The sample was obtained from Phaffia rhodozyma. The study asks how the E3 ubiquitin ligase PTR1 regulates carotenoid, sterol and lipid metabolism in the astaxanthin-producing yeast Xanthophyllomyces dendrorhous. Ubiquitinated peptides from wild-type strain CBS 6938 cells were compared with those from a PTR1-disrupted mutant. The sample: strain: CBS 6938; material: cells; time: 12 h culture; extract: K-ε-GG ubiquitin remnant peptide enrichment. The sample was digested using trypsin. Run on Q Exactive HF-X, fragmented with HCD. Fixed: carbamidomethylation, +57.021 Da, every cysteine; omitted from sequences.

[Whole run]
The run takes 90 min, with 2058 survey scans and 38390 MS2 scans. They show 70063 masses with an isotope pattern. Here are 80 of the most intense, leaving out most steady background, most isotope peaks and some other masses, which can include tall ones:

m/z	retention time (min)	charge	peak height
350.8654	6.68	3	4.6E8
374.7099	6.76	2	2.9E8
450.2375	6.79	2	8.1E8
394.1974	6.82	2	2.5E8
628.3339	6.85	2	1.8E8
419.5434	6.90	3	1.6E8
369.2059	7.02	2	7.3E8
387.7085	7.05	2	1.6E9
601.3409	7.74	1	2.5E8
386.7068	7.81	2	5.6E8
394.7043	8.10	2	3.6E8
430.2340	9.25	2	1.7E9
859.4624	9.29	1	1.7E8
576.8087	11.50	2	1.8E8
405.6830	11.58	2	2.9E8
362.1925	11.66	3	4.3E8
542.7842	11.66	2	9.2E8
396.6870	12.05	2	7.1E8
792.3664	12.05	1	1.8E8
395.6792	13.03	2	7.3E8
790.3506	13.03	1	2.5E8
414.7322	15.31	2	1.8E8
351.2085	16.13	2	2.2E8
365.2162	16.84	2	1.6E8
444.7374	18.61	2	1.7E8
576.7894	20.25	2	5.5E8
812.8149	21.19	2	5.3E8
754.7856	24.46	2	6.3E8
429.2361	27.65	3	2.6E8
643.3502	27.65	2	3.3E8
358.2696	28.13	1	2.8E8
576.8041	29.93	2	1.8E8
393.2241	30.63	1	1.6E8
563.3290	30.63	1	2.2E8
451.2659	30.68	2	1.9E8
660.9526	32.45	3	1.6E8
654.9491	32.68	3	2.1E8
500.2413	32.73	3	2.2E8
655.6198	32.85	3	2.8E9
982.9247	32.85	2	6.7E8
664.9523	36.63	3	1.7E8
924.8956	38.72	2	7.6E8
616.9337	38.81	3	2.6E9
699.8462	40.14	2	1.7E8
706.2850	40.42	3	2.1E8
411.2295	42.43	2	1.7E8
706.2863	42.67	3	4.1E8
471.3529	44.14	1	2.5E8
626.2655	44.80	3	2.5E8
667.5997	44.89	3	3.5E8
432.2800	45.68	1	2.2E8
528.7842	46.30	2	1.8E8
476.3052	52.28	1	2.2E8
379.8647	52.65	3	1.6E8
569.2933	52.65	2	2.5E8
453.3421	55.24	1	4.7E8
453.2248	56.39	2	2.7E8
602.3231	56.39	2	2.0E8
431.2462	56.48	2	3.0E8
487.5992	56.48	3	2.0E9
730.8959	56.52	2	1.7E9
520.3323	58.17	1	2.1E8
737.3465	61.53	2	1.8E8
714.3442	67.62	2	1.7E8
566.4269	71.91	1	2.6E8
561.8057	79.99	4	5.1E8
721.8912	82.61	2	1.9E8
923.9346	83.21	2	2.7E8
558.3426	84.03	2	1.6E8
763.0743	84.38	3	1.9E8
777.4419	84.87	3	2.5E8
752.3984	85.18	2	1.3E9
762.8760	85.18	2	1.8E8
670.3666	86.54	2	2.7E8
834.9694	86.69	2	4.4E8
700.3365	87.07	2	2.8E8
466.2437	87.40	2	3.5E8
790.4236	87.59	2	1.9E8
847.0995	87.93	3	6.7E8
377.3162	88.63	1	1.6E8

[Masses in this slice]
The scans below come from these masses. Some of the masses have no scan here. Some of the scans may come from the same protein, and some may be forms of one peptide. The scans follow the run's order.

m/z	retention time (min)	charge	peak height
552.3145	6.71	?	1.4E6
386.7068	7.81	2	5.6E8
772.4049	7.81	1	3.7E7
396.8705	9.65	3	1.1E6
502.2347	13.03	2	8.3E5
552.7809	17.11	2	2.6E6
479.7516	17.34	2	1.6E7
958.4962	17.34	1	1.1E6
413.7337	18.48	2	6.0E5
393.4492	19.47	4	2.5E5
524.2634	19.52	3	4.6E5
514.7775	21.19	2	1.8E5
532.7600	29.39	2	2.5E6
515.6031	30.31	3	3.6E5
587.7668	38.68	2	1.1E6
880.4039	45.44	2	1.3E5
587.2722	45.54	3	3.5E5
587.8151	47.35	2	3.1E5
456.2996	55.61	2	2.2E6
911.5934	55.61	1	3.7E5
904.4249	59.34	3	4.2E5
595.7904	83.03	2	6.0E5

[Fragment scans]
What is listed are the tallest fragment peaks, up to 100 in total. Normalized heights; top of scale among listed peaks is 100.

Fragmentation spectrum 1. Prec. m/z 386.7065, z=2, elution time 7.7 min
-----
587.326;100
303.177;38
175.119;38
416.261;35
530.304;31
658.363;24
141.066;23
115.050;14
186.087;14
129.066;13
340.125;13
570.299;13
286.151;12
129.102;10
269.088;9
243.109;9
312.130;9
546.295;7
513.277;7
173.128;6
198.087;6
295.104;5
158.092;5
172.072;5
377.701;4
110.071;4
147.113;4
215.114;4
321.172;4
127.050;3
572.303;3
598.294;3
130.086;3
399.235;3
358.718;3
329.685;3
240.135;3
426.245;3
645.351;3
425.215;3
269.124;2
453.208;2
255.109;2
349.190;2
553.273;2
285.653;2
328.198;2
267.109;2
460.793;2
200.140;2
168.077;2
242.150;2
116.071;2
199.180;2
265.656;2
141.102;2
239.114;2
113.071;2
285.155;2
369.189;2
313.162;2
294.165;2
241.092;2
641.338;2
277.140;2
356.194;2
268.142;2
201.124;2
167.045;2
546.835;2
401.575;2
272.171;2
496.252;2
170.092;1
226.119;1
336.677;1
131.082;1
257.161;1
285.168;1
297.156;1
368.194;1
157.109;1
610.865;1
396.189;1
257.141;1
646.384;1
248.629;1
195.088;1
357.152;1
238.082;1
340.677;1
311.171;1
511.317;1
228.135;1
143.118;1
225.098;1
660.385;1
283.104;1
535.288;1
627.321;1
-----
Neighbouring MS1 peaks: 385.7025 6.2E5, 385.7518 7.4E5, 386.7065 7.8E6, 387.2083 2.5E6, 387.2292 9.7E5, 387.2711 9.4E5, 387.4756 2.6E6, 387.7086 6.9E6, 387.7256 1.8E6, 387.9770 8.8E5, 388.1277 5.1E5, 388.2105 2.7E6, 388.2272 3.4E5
Hits:
#1 GGAGNIQR - 0.99
Source protein: Uncharacterized protein (A0A0F7SU67, Phaffia rhodozyma)
Annotated peaks: {"y1": 175.119, "y2": 303.177, "y3": 416.261, "y4": 530.304, "y4++": 265.656, "y5": 587.326, "y5++": 294.165, "y6": 658.363, "y6++": 329.685, "b2": 115.050, "b3": 186.087, "b4": 243.109, "b5": 357.152, "b7": 598.294, "y1-H2O": 157.109, "y2-H2O": 285.168, "y2-NH3": 286.151, "y3-NH3": 399.235, "y4-NH3": 513.277, "y4-NH3++": 257.141, "y5-NH3": 570.299, "y5-NH3++": 285.653, "y6-NH3": 641.338, "y6-NH3++": 321.172, "b3-H2O": 168.077, "b4-H2O": 225.098, "b5-NH3": 340.125, "b6-NH3": 453.208, "a3": 158.092, "a4": 215.114, "p-H2O++": 377.701, "internal GA": 129.066, "internal GN": 172.072, "internal NI-CO": 200.140, "internal NI": 228.135, "internal IQ": 242.150, "internal GNI": 285.155, "internal NIQ": 356.194}

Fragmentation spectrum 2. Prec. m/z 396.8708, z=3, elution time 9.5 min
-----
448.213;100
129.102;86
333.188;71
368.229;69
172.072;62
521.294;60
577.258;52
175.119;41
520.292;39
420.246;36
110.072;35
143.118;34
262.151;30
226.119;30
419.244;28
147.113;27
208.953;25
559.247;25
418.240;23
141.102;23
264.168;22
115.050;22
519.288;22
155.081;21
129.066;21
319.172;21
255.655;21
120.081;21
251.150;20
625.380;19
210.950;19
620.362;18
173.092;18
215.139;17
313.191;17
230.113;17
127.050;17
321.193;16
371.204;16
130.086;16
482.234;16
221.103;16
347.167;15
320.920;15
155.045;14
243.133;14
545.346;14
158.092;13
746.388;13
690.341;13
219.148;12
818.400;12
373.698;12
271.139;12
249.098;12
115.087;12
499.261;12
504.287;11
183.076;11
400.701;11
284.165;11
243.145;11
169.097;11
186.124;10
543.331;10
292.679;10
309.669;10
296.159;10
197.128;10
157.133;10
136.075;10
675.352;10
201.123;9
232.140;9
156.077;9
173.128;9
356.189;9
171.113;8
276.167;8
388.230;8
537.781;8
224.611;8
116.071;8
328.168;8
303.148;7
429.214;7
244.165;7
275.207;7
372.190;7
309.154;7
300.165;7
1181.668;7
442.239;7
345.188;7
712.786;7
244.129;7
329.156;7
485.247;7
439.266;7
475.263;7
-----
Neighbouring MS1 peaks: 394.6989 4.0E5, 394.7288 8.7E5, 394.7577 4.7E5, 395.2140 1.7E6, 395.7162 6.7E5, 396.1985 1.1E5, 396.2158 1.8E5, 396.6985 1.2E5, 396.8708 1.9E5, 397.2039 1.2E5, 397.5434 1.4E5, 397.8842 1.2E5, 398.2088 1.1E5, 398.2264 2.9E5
Hits:
#1 EALEAGNK(gg)SR - 0.90
Source protein: Snf7 family charged multivesicular body protein 6 (A0A0F7SJB2, Phaffia rhodozyma)
Annotated peaks: {"y1": 175.119, "y2": 262.151, "y3": 504.287, "y4++": 309.669, "y5": 675.352, "y6": 746.388, "y6++": 373.698, "y1-NH3": 158.092, "y7-H2O++": 429.214, "b2-H2O": 183.076, "b3-H2O": 296.159, "a2": 173.092}

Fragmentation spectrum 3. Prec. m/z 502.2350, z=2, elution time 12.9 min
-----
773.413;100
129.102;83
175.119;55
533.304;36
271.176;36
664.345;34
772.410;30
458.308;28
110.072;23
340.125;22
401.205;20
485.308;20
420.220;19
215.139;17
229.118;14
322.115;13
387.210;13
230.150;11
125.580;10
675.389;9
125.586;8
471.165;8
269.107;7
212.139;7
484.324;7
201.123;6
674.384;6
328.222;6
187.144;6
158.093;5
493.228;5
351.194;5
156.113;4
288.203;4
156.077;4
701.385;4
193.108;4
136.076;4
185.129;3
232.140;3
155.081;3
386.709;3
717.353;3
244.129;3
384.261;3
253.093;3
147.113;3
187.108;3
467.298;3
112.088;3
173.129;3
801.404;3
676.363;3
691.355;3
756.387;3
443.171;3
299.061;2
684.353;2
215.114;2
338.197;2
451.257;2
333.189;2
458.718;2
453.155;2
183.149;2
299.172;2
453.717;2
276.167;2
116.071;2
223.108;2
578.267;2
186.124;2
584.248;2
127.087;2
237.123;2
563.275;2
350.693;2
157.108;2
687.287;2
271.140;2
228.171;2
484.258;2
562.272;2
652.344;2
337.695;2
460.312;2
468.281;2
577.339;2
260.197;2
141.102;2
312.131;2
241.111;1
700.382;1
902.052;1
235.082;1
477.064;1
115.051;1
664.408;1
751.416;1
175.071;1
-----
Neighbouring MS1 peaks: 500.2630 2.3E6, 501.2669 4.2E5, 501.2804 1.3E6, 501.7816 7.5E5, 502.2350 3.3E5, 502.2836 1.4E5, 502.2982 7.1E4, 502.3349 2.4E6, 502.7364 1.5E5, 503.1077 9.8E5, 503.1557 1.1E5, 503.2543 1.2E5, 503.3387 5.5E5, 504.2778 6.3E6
Hits:
#1 SDHMISTGR - 0.99
Source protein: Uncharacterized protein (A0A0F7SU67, Phaffia rhodozyma)
Annotated peaks: {"y1": 175.119, "y2": 232.140, "y3": 333.189, "y4": 420.220, "y5": 533.304, "y6": 664.345, "y7": 801.404, "y7++": 401.205, "y8++": 458.718, "b3": 340.125, "b4": 471.165, "b5": 584.248, "y1-H2O": 157.108, "y1-NH3": 158.093, "y2-NH3": 215.114, "b3-H2O": 322.115, "b4-H2O": 453.155, "a2": 175.071, "a3": 312.131, "a4": 443.171, "p-H2O++": 493.228, "H immonium": 110.072, "R-NH3 immonium": 112.088}

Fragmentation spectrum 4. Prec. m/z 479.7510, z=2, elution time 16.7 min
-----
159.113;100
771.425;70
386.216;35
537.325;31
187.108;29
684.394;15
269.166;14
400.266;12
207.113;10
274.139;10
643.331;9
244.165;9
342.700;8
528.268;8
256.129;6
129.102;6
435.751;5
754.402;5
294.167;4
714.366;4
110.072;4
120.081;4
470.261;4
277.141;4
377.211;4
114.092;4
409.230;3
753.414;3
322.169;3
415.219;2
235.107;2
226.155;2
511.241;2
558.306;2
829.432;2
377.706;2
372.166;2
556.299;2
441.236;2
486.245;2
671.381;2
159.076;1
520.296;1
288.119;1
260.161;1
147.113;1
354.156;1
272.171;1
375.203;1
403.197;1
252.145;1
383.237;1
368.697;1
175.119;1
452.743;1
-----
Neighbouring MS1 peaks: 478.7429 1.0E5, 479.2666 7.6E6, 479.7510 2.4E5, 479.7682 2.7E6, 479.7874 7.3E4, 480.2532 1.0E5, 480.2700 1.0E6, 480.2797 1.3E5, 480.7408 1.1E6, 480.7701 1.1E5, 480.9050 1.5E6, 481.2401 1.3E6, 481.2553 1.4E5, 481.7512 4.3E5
Hits:
#1 TGEITNPAR - 0.90
Source protein: Phosphoglycerate kinase (A0A0F7SEK8, Phaffia rhodozyma)
Annotated peaks: {"y1": 175.119, "y5": 558.306, "y6": 671.381, "b2": 159.076, "b3": 288.119}

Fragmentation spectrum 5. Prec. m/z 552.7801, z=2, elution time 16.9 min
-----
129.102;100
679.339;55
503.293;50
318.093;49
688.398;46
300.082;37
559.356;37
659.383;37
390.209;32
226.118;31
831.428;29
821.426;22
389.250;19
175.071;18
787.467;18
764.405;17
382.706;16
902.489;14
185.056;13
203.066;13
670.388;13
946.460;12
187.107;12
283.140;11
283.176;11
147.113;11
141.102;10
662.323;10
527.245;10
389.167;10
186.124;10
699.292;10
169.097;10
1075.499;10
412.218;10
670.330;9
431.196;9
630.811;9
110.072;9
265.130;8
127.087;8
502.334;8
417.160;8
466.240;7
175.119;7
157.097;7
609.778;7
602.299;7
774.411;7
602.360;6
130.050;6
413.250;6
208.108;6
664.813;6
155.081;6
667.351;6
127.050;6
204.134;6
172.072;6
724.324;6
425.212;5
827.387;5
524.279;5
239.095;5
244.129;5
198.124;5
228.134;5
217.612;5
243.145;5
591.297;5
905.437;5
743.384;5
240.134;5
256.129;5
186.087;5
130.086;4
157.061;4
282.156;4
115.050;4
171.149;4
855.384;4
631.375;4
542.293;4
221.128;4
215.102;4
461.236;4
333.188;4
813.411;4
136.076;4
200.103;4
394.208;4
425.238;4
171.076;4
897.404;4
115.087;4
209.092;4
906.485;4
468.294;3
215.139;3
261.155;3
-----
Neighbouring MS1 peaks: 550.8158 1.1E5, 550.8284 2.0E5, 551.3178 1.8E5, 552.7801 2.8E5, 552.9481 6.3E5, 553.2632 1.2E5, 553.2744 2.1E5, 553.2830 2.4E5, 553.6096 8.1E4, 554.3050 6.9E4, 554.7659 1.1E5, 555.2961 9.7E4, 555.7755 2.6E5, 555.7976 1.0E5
Hits:
#1 DSDVEGLK(gg)K - 0.95
Source protein: Uncharacterized protein (A0A0F7SU67, Phaffia rhodozyma)
Annotated peaks: {"y1": 147.113, "y2": 389.250, "y3": 502.334, "y4": 559.356, "y5": 688.398, "y6": 787.467, "y7": 902.489, "b2": 203.066, "b3": 318.093, "b4": 417.160, "y1-H2O": 129.102, "y1-NH3": 130.086, "y5-H2O": 670.388, "b2-H2O": 185.056, "b3-H2O": 300.082, "a2": 175.071, "a4": 389.167, "internal GLK(gg)": 413.250, "internal EGLK(gg)": 542.293}

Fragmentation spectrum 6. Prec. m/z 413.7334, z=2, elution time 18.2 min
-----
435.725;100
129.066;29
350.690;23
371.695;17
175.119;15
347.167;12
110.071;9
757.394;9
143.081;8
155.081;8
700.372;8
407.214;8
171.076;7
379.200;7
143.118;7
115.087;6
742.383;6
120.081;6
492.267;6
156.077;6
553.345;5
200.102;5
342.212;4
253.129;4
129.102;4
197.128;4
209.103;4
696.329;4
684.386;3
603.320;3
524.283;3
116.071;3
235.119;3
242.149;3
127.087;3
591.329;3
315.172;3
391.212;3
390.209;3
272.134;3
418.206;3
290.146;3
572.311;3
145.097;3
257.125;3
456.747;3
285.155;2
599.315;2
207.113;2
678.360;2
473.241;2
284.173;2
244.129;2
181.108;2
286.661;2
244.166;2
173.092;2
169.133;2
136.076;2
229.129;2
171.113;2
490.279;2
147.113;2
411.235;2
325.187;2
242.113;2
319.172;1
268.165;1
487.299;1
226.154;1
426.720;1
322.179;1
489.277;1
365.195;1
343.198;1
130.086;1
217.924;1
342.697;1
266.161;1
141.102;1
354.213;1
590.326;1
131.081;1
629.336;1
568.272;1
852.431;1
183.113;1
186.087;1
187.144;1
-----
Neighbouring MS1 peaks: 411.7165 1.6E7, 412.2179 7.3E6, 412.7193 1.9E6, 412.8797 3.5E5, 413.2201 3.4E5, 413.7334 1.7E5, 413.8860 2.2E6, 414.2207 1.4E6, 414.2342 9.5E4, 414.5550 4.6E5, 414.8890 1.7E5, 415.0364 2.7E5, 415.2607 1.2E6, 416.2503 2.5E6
Hits:
#1 AAMGVLHK - 0.90
Source protein: Nucleolar protein-like/EBNA1-binding protein (A0A0F7SS23, Phaffia rhodozyma)
Annotated peaks: {"y1": 147.113, "y2": 284.173, "y5": 553.345, "y6": 684.386, "y6++": 342.697, "b2": 143.081, "y1-H2O": 129.102, "y1-NH3": 130.086, "y2-H2O": 266.161, "a2": 115.087, "H immonium": 110.071}

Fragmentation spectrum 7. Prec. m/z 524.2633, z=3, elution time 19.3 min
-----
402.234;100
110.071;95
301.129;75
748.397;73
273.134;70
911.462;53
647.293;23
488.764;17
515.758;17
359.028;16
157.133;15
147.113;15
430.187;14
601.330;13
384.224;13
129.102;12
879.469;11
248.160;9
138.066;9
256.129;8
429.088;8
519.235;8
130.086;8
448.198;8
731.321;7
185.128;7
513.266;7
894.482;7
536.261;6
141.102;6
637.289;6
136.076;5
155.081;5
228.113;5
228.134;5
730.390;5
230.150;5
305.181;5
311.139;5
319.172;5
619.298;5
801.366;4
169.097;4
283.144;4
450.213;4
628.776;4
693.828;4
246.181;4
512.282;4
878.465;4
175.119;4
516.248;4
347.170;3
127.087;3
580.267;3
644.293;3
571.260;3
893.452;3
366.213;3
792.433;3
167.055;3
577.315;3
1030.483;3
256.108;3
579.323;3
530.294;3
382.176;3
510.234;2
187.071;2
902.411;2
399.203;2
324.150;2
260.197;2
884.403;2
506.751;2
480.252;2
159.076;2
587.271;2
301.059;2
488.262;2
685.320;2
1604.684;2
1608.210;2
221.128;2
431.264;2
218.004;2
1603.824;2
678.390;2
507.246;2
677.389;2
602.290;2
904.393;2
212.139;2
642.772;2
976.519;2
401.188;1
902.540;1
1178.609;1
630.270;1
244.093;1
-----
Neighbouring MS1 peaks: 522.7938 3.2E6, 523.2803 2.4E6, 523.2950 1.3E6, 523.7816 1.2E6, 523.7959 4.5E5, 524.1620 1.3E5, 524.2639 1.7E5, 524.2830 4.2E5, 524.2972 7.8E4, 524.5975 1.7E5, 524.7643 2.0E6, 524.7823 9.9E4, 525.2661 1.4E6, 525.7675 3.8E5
Hits:
#1 AIINEGK(gg)SGHMSGR - 0.99
Source protein: Uncharacterized protein (A0A0F7SU67, Phaffia rhodozyma)
Annotated peaks: {"y1": 175.119, "y3": 319.172, "y4": 450.213, "y5": 587.271, "y6": 644.293, "y7": 731.321, "y9": 1030.483, "y10++": 580.267, "y11++": 637.289, "y12++": 693.828, "b2": 185.128, "y10-H2O++": 571.260, "y11-NH3++": 628.776, "y12-NH3++": 685.320, "a2": 157.133, "H immonium": 110.071}
Probably co-isolated: HYFAQPGTK (2+, m/z 524.76): y1 147.113, y2 248.160, b2 301.129, y3 305.181, y4 402.234, b3 448.198, b4 519.235, y5 530.294, y6 601.330, b5 647.293, y7 748.397, b7 801.366, b8 902.411, y8 911.462

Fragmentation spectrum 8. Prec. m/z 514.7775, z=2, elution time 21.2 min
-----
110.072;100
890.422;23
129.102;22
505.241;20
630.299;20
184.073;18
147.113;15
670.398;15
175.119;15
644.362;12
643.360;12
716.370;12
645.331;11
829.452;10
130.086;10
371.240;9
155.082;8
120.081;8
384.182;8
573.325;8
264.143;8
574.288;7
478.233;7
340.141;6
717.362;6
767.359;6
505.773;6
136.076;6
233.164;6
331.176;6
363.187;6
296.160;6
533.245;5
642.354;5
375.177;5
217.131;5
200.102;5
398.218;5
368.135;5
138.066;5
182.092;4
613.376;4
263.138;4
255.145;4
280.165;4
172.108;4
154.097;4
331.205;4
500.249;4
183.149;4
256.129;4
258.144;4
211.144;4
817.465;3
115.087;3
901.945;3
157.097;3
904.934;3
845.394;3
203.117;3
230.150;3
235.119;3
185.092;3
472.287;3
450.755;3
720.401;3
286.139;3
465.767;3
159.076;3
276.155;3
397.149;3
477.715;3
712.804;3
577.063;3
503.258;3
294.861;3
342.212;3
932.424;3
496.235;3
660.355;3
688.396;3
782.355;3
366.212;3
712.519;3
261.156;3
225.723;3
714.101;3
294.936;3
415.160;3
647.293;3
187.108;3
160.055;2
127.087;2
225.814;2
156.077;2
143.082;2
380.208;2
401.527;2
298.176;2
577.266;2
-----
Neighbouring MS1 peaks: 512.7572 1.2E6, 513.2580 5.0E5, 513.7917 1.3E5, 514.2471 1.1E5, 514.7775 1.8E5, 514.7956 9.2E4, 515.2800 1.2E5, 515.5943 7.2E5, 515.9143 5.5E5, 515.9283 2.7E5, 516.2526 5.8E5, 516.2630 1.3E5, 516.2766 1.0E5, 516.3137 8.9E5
Hits:
#1 QALAAAEQAR - 0.90
Source protein: Nucleolar protein-like/EBNA1-binding protein (A0A0F7SS23, Phaffia rhodozyma)
Annotated peaks: {"y1": 175.119, "y4": 503.258, "y5": 574.288, "y6": 645.331, "y7": 716.370, "y8": 829.452, "y9++": 450.755, "b2": 200.102, "b2-H2O": 182.092, "b3-NH3": 296.160, "b4-H2O": 366.212, "a2": 172.108, "p-H2O++": 505.773}

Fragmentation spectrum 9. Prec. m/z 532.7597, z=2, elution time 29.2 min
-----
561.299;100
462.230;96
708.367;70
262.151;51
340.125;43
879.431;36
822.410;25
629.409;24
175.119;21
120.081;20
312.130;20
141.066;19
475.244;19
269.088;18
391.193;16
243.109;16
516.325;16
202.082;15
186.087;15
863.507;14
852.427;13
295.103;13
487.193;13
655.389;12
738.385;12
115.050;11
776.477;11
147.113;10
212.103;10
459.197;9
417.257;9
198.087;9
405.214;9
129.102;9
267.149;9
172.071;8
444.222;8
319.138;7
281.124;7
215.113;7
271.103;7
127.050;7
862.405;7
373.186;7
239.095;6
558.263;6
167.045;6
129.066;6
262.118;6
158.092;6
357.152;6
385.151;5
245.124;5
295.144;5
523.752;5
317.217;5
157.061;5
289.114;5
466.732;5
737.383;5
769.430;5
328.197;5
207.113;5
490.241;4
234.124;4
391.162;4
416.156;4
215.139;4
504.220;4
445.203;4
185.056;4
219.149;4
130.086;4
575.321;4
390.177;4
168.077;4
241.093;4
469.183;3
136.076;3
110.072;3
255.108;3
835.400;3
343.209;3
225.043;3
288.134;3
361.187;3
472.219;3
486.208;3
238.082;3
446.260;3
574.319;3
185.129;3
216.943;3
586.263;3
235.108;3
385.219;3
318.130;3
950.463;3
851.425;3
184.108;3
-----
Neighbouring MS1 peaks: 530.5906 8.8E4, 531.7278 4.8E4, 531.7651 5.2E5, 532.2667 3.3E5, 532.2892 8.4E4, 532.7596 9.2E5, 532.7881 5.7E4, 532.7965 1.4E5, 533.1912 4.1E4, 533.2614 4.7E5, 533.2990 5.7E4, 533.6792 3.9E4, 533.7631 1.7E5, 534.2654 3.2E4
Hits:
#1 GGAGNFVAESR - 0.99
Source protein: Uncharacterized protein (A0A0F7SU67, Phaffia rhodozyma)
Annotated peaks: {"y1": 175.119, "y2": 262.151, "y3": 391.193, "y4": 462.230, "y5": 561.299, "y6": 708.367, "y7": 822.410, "y8": 879.431, "y9": 950.463, "b2": 115.050, "b3": 186.087, "b4": 243.109, "b5": 357.152, "b6": 504.220, "y2-NH3": 245.124, "y3-H2O": 373.186, "y4-H2O": 444.222, "y4-NH3": 445.203, "y8-NH3": 862.405, "y9-H2O++": 466.732, "b3-H2O": 168.077, "b5-NH3": 340.125, "b6-H2O": 486.208, "b6-NH3": 487.193, "b7-NH3": 586.263, "a3": 158.092, "a4": 215.113, "p-H2O++": 523.752, "internal GA": 129.066, "internal GN": 172.071, "internal NF-CO": 234.124, "internal NF": 262.118, "internal GNF": 319.138, "internal NFV": 361.187, "internal AGNF": 390.177, "F immonium": 120.081}
Probably co-isolated: GGPNYQEGLK (2+, m/z 531.76): y1 147.113, b3 212.103, y3 317.217, y4 446.260, y5 574.319, y6 737.383, y7 851.425

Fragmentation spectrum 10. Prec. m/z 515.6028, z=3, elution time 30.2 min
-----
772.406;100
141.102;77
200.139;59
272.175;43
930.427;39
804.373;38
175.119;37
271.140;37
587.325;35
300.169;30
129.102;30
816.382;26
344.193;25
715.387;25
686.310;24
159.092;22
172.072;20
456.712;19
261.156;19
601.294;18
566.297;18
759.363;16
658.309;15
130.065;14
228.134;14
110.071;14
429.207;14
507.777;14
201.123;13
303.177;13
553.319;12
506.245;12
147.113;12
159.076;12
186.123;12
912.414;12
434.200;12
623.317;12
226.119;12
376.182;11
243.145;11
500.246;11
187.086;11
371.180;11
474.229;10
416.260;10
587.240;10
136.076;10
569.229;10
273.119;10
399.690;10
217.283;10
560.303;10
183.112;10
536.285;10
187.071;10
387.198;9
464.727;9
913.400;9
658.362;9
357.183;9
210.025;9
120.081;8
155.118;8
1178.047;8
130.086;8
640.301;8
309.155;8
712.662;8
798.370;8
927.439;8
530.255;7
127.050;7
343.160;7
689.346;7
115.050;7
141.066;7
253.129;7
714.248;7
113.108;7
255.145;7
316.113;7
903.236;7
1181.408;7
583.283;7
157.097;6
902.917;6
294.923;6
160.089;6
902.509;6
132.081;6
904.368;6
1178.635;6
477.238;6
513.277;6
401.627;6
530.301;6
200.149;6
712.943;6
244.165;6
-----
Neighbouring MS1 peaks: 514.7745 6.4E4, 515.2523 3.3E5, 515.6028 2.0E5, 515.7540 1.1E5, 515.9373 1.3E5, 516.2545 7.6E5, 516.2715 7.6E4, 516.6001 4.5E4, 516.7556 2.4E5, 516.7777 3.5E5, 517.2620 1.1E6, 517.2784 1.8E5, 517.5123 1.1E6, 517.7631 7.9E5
Compared with scan 1, the neutral mass is about 772.39 Da heavier. Shared peaks include scan 1's y1, y2, y3, y4, y5 and y6.
Hits:
#1 IWSSGK(gg)GGAGNIQR - 0.99
Source protein: Uncharacterized protein (A0A0F7SU67, Phaffia rhodozyma)
Annotated peaks: {"y1": 175.119, "y2": 303.177, "y3": 416.260, "y4": 530.301, "y5": 587.325, "y6": 658.362, "y7": 715.387, "y8": 772.406, "y9++": 507.777, "y10++": 536.285, "y12++": 623.317, "b2": 300.169, "b3": 387.198, "b4": 474.229, "y4-NH3": 513.277, "a2": 272.175, "W immonium": 159.092}

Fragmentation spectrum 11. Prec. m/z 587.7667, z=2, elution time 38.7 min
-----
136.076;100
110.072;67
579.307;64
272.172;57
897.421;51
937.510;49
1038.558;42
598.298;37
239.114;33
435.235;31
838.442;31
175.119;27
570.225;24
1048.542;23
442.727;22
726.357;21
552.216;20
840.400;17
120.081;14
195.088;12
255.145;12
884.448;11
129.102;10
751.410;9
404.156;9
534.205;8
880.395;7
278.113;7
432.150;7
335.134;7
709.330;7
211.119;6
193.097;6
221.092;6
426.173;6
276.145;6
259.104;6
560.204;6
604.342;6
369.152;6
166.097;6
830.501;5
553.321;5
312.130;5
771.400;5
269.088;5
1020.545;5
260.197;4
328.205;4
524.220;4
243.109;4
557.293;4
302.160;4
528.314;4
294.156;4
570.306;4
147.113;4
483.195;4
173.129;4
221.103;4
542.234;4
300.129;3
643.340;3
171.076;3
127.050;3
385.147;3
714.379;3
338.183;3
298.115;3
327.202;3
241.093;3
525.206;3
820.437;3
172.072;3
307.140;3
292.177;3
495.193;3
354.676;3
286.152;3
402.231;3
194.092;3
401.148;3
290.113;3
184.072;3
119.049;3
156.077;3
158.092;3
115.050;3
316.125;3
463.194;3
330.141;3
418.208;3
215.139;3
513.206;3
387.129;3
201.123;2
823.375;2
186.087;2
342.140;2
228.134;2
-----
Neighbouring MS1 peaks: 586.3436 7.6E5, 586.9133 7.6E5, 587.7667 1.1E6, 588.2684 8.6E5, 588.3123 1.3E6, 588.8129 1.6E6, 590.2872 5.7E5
Hits:
#1 GGYGNQYYPR - 0.99
Source protein: Uncharacterized protein (A0A0F7SU67, Phaffia rhodozyma)
Annotated peaks: {"y1": 175.119, "y2": 272.172, "y3": 435.235, "y4": 598.298, "y5": 726.357, "y6": 840.400, "y7": 897.421, "b2": 115.050, "b3": 278.113, "b4": 335.134, "y1-NH3": 158.092, "y2-NH3": 255.145, "y3-NH3": 418.208, "y5-NH3": 709.330, "y6-NH3": 823.375, "y7-NH3": 880.395, "b5-NH3": 432.150, "b6-NH3": 560.204, "a4": 307.140, "internal GNQ": 300.129, "internal YGNQ": 463.194, "Y immonium": 136.076}
Probably co-isolated: HTVSFSTLQR (2+, m/z 588.31): b2 239.114, b3 338.183, y5 604.342, y6 751.410, y7 838.442, y8 937.510, y9 1038.558

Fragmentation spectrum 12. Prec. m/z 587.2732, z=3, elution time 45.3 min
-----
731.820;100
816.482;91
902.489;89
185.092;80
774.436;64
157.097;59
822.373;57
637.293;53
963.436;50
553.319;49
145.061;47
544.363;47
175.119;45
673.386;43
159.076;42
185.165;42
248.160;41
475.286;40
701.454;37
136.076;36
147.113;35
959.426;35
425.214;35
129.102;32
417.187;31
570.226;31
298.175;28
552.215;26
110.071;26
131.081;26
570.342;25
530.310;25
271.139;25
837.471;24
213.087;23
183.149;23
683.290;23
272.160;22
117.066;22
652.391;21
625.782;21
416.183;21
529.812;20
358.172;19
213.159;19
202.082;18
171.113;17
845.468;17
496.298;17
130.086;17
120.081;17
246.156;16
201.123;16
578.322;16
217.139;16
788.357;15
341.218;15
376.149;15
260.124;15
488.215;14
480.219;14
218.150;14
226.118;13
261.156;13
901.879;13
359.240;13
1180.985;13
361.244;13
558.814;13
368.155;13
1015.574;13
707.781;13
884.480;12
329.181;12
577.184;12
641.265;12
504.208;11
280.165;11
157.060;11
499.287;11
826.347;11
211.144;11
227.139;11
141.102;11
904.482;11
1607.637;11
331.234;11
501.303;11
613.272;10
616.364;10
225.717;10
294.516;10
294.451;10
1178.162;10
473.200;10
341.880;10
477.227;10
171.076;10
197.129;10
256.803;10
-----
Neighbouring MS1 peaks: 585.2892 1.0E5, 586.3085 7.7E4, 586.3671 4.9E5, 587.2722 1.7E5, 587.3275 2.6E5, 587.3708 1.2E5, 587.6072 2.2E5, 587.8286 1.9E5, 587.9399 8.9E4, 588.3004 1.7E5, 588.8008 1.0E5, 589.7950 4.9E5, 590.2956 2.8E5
Hits:
#1 SPLPDYQHGQPDSYR - 0.99
Source protein: Uncharacterized protein (A0A0F7SU67, Phaffia rhodozyma)
Annotated peaks: {"y1": 175.119, "y3": 425.214, "y5": 637.293, "y7": 822.373, "y8": 959.426, "y8++": 480.219, "y10++": 625.782, "y11++": 683.290, "y12++": 731.820, "y12+++": 488.215, "y13++": 788.357, "b2": 185.092, "b3": 298.175, "b3-H2O": 280.165, "a2": 157.097, "internal PDY": 376.149, "internal PDYQ": 504.208, "internal PDYQH": 641.265, "H immonium": 110.071, "Y immonium": 136.076}
Probably co-isolated: SALGATGGVEIAK (2+, m/z 587.33): y1 147.113, b2 159.076, y2 218.150, b3 272.160, b4 329.181, y3 331.234, y6 616.364, y7 673.386, y8 774.436, y9 845.468, y10 902.489, y11 1015.574

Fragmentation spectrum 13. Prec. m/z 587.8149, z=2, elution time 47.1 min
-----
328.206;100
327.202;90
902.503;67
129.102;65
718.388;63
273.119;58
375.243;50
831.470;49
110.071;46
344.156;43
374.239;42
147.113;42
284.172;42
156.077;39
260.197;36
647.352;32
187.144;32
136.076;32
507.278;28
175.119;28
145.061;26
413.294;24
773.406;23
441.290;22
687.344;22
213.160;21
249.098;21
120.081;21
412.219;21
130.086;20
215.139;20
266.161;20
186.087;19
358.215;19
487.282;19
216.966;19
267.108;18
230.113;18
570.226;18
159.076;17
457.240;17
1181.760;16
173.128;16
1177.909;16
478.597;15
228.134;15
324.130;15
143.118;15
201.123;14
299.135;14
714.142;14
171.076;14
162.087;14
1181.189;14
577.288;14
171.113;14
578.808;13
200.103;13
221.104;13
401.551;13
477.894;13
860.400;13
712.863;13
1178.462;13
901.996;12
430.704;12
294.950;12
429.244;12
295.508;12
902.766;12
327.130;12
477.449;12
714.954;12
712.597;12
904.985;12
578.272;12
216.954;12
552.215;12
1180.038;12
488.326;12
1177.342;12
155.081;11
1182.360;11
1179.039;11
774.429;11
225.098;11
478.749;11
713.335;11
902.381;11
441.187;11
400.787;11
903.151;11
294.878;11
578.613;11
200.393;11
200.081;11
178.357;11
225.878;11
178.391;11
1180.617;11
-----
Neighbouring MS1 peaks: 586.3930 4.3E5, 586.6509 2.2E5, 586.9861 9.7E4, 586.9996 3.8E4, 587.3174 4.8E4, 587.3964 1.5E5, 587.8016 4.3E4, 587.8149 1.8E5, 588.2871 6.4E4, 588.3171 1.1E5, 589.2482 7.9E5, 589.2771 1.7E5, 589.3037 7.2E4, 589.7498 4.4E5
Hits:
#1 SGQALASYLHK - 0.99
Source protein: Polyadenylation factor subunit 2 (A0A0F7SK32, Phaffia rhodozyma)
Annotated peaks: {"y1": 147.113, "y2": 284.172, "y5": 647.352, "y6": 718.388, "y7": 831.470, "y8": 902.503, "b2": 145.061, "b3": 273.119, "b4": 344.156, "b5": 457.240, "y1-H2O": 129.102, "y1-NH3": 130.086, "y2-H2O": 266.161, "y9-NH3++": 507.278, "b4-NH3": 327.130, "a5": 429.244, "p-H2O++": 578.808, "H immonium": 110.071, "Y immonium": 136.076}

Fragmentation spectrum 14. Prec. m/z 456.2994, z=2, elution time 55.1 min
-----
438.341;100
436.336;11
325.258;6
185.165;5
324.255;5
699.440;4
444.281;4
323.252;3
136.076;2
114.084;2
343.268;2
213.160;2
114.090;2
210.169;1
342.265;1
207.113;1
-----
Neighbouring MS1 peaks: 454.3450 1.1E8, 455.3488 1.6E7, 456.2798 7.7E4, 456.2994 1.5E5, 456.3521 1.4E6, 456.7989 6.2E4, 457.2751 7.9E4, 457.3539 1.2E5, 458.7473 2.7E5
Hits:
#1 IVAALPTVK - 0.90
Source protein: Phosphoglycerate kinase (A0A0F7SEK8, Phaffia rhodozyma)
Annotated peaks: {"y4": 444.281, "y7": 699.440, "b2": 213.160, "a2": 185.165}

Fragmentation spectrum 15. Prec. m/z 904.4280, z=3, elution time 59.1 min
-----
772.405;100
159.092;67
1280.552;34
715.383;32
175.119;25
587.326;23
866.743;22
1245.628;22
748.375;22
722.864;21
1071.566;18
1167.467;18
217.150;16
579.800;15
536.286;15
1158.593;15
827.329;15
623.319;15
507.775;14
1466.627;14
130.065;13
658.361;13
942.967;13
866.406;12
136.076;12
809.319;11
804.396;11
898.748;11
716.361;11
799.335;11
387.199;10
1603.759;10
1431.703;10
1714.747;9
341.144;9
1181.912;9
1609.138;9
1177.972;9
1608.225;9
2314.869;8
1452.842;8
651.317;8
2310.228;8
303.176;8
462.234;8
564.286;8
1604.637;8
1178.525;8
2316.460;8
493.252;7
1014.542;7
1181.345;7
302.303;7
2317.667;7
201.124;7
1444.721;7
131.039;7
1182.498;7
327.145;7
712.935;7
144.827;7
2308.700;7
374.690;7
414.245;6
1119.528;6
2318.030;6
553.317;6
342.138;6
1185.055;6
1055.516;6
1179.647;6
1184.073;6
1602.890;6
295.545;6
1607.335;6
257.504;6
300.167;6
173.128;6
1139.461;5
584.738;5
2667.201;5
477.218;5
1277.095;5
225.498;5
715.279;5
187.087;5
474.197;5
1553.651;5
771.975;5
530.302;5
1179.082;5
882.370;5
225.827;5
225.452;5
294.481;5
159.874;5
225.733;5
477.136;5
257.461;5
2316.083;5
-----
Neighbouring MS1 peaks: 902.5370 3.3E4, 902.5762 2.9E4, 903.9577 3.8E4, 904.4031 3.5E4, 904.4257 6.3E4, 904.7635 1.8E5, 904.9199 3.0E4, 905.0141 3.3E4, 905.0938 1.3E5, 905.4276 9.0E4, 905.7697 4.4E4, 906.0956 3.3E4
Against scan 10, the neutral mass is about 1166.48 Da heavier. The peaks in common include scan 10's y4, y5, y6, y7, y8, y9++, y10++ and y12++. Shifted by that mass: that scan's b2 to 1466.627 (b12 here), b3 to 1553.651 (b13 here).
Hits:
#1 ASWEESHPNEIWSSGK(gg)GGAGNIQR - 0.99
Source protein: Uncharacterized protein (A0A0F7SU67, Phaffia rhodozyma)
Annotated peaks: {"y1": 175.119, "y2": 303.176, "y4": 530.302, "y5": 587.326, "y6": 658.361, "y7": 715.383, "y8": 772.405, "y9": 1014.542, "y9++": 507.775, "y10": 1071.566, "y10++": 536.286, "y11": 1158.593, "y11++": 579.800, "y12": 1245.628, "y12++": 623.319, "y13": 1431.703, "y13++": 716.361, "y17++": 942.967, "y20++": 1119.528, "y22++": 1277.095, "b4": 474.197, "b7": 827.329, "b10": 1167.467, "b11": 1280.552, "b12": 1466.627, "b13": 1553.651, "b3-H2O": 327.145, "b7-H2O": 809.319, "a7": 799.335, "p-NH3+++": 898.748, "internal GK(gg)": 300.167, "internal PNE": 341.144, "internal IWS": 387.199, "W immonium": 159.092}

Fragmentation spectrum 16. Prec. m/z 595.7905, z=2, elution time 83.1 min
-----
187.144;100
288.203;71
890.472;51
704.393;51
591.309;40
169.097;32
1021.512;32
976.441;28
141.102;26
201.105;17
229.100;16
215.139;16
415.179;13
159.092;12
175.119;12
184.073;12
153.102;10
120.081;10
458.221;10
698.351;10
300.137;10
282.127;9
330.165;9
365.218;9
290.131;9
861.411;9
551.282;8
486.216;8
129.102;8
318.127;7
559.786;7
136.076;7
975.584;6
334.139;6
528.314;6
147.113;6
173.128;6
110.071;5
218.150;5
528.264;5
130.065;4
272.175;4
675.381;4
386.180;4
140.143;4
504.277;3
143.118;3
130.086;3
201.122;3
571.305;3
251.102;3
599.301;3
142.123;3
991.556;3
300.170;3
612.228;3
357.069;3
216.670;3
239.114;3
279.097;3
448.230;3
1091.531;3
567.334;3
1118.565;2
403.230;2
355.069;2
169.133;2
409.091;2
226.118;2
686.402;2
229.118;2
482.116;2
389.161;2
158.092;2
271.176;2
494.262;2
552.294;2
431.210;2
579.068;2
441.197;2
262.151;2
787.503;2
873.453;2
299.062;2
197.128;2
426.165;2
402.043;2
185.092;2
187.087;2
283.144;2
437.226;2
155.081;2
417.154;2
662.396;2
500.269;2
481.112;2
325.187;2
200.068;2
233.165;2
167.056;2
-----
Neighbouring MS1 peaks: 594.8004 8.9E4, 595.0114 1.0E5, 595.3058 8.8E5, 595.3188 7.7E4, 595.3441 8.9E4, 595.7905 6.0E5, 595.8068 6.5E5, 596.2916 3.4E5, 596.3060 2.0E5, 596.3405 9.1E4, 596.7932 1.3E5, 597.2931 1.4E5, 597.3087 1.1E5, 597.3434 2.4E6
Hits:
#1 TIDYFGEFAK - 0.99
Source protein: Polyadenylation factor subunit 2 (A0A0F7SK32, Phaffia rhodozyma)
Annotated peaks: {"y1": 147.113, "y2": 218.150, "y3": 365.218, "y4": 494.262, "y5": 551.282, "y6": 698.351, "y7": 861.411, "y7++": 431.210, "y8": 976.441, "b2": 215.139, "b3": 330.165, "y1-H2O": 129.102, "y1-NH3": 130.086, "y2-NH3": 201.122, "b2-H2O": 197.128, "a2": 187.144, "internal FGE": 334.139, "internal DYF": 426.165, "F immonium": 120.081, "Y immonium": 136.076}
Probably co-isolated: APMWLSTDLR (2+, m/z 595.31): b2 169.097, y1 175.119, y2 288.203, b3 300.137, y3 403.230, b4 486.216, y4 504.277, y5 591.309, b5 599.301, y6 704.393, y7 890.472, y8 1021.512, y9 1118.565

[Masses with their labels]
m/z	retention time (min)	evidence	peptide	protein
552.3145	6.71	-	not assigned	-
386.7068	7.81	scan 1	GGAGNIQR	Uncharacterized protein (A0A0F7SU67)
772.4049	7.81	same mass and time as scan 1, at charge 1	GGAGNIQR	Uncharacterized protein (A0A0F7SU67)
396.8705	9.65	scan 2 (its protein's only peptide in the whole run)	EALEAGNK(gg)SR	Snf7 family charged multivesicular body protein 6 (A0A0F7SJB2) (rests on one peptide)
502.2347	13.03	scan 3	SDHMISTGR	Uncharacterized protein (A0A0F7SU67)
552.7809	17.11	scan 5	DSDVEGLK(gg)K	Uncharacterized protein (A0A0F7SU67)
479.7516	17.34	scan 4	TGEITNPAR	Phosphoglycerate kinase (A0A0F7SEK8)
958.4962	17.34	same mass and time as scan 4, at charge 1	TGEITNPAR	Phosphoglycerate kinase (A0A0F7SEK8)
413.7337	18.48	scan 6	AAMGVLHK	Nucleolar protein-like/EBNA1-binding protein (A0A0F7SS23)
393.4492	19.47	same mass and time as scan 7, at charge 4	AIINEGK(gg)SGHMSGR	Uncharacterized protein (A0A0F7SU67)
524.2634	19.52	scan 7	AIINEGK(gg)SGHMSGR	Uncharacterized protein (A0A0F7SU67)
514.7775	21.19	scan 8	QALAAAEQAR	Nucleolar protein-like/EBNA1-binding protein (A0A0F7SS23)
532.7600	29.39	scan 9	GGAGNFVAESR	Uncharacterized protein (A0A0F7SU67)
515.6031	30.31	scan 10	IWSSGK(gg)GGAGNIQR	Uncharacterized protein (A0A0F7SU67)
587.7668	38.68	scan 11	GGYGNQYYPR	Uncharacterized protein (A0A0F7SU67)
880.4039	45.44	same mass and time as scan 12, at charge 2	SPLPDYQHGQPDSYR	Uncharacterized protein (A0A0F7SU67)
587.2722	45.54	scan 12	SPLPDYQHGQPDSYR	Uncharacterized protein (A0A0F7SU67)
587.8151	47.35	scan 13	SGQALASYLHK	Polyadenylation factor subunit 2 (A0A0F7SK32)
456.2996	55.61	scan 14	IVAALPTVK	Phosphoglycerate kinase (A0A0F7SEK8)
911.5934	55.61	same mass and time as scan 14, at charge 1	IVAALPTVK	Phosphoglycerate kinase (A0A0F7SEK8)
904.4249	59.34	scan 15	ASWEESHPNEIWSSGK(gg)GGAGNIQR	Uncharacterized protein (A0A0F7SU67)
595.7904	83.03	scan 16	TIDYFGEFAK	Polyadenylation factor subunit 2 (A0A0F7SK32)

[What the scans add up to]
- Scans 1, 3, 5, 7, 9, 10, 11, 12 and 15: 9 peptides of Uncharacterized protein (A0A0F7SU67, Phaffia rhodozyma). These scans cover residues 15-23, 134-148, 156-174, 184-207 and 226-250 of its 279 residues.
- Scans 4 and 14: 2 peptides of Phosphoglycerate kinase (A0A0F7SEK8, Phaffia rhodozyma). These scans cover residues 33-50 of its 419 residues.
- Scans 6 and 8: 2 peptides of Nucleolar protein-like/EBNA1-binding protein (A0A0F7SS23, Phaffia rhodozyma). These scans cover residues 181-188 and 230-239 of its 449 residues.
- Scans 13 and 16: 2 peptides of Polyadenylation factor subunit 2 (A0A0F7SK32, Phaffia rhodozyma). These scans cover residues 74-83 and 294-304 of its 765 residues.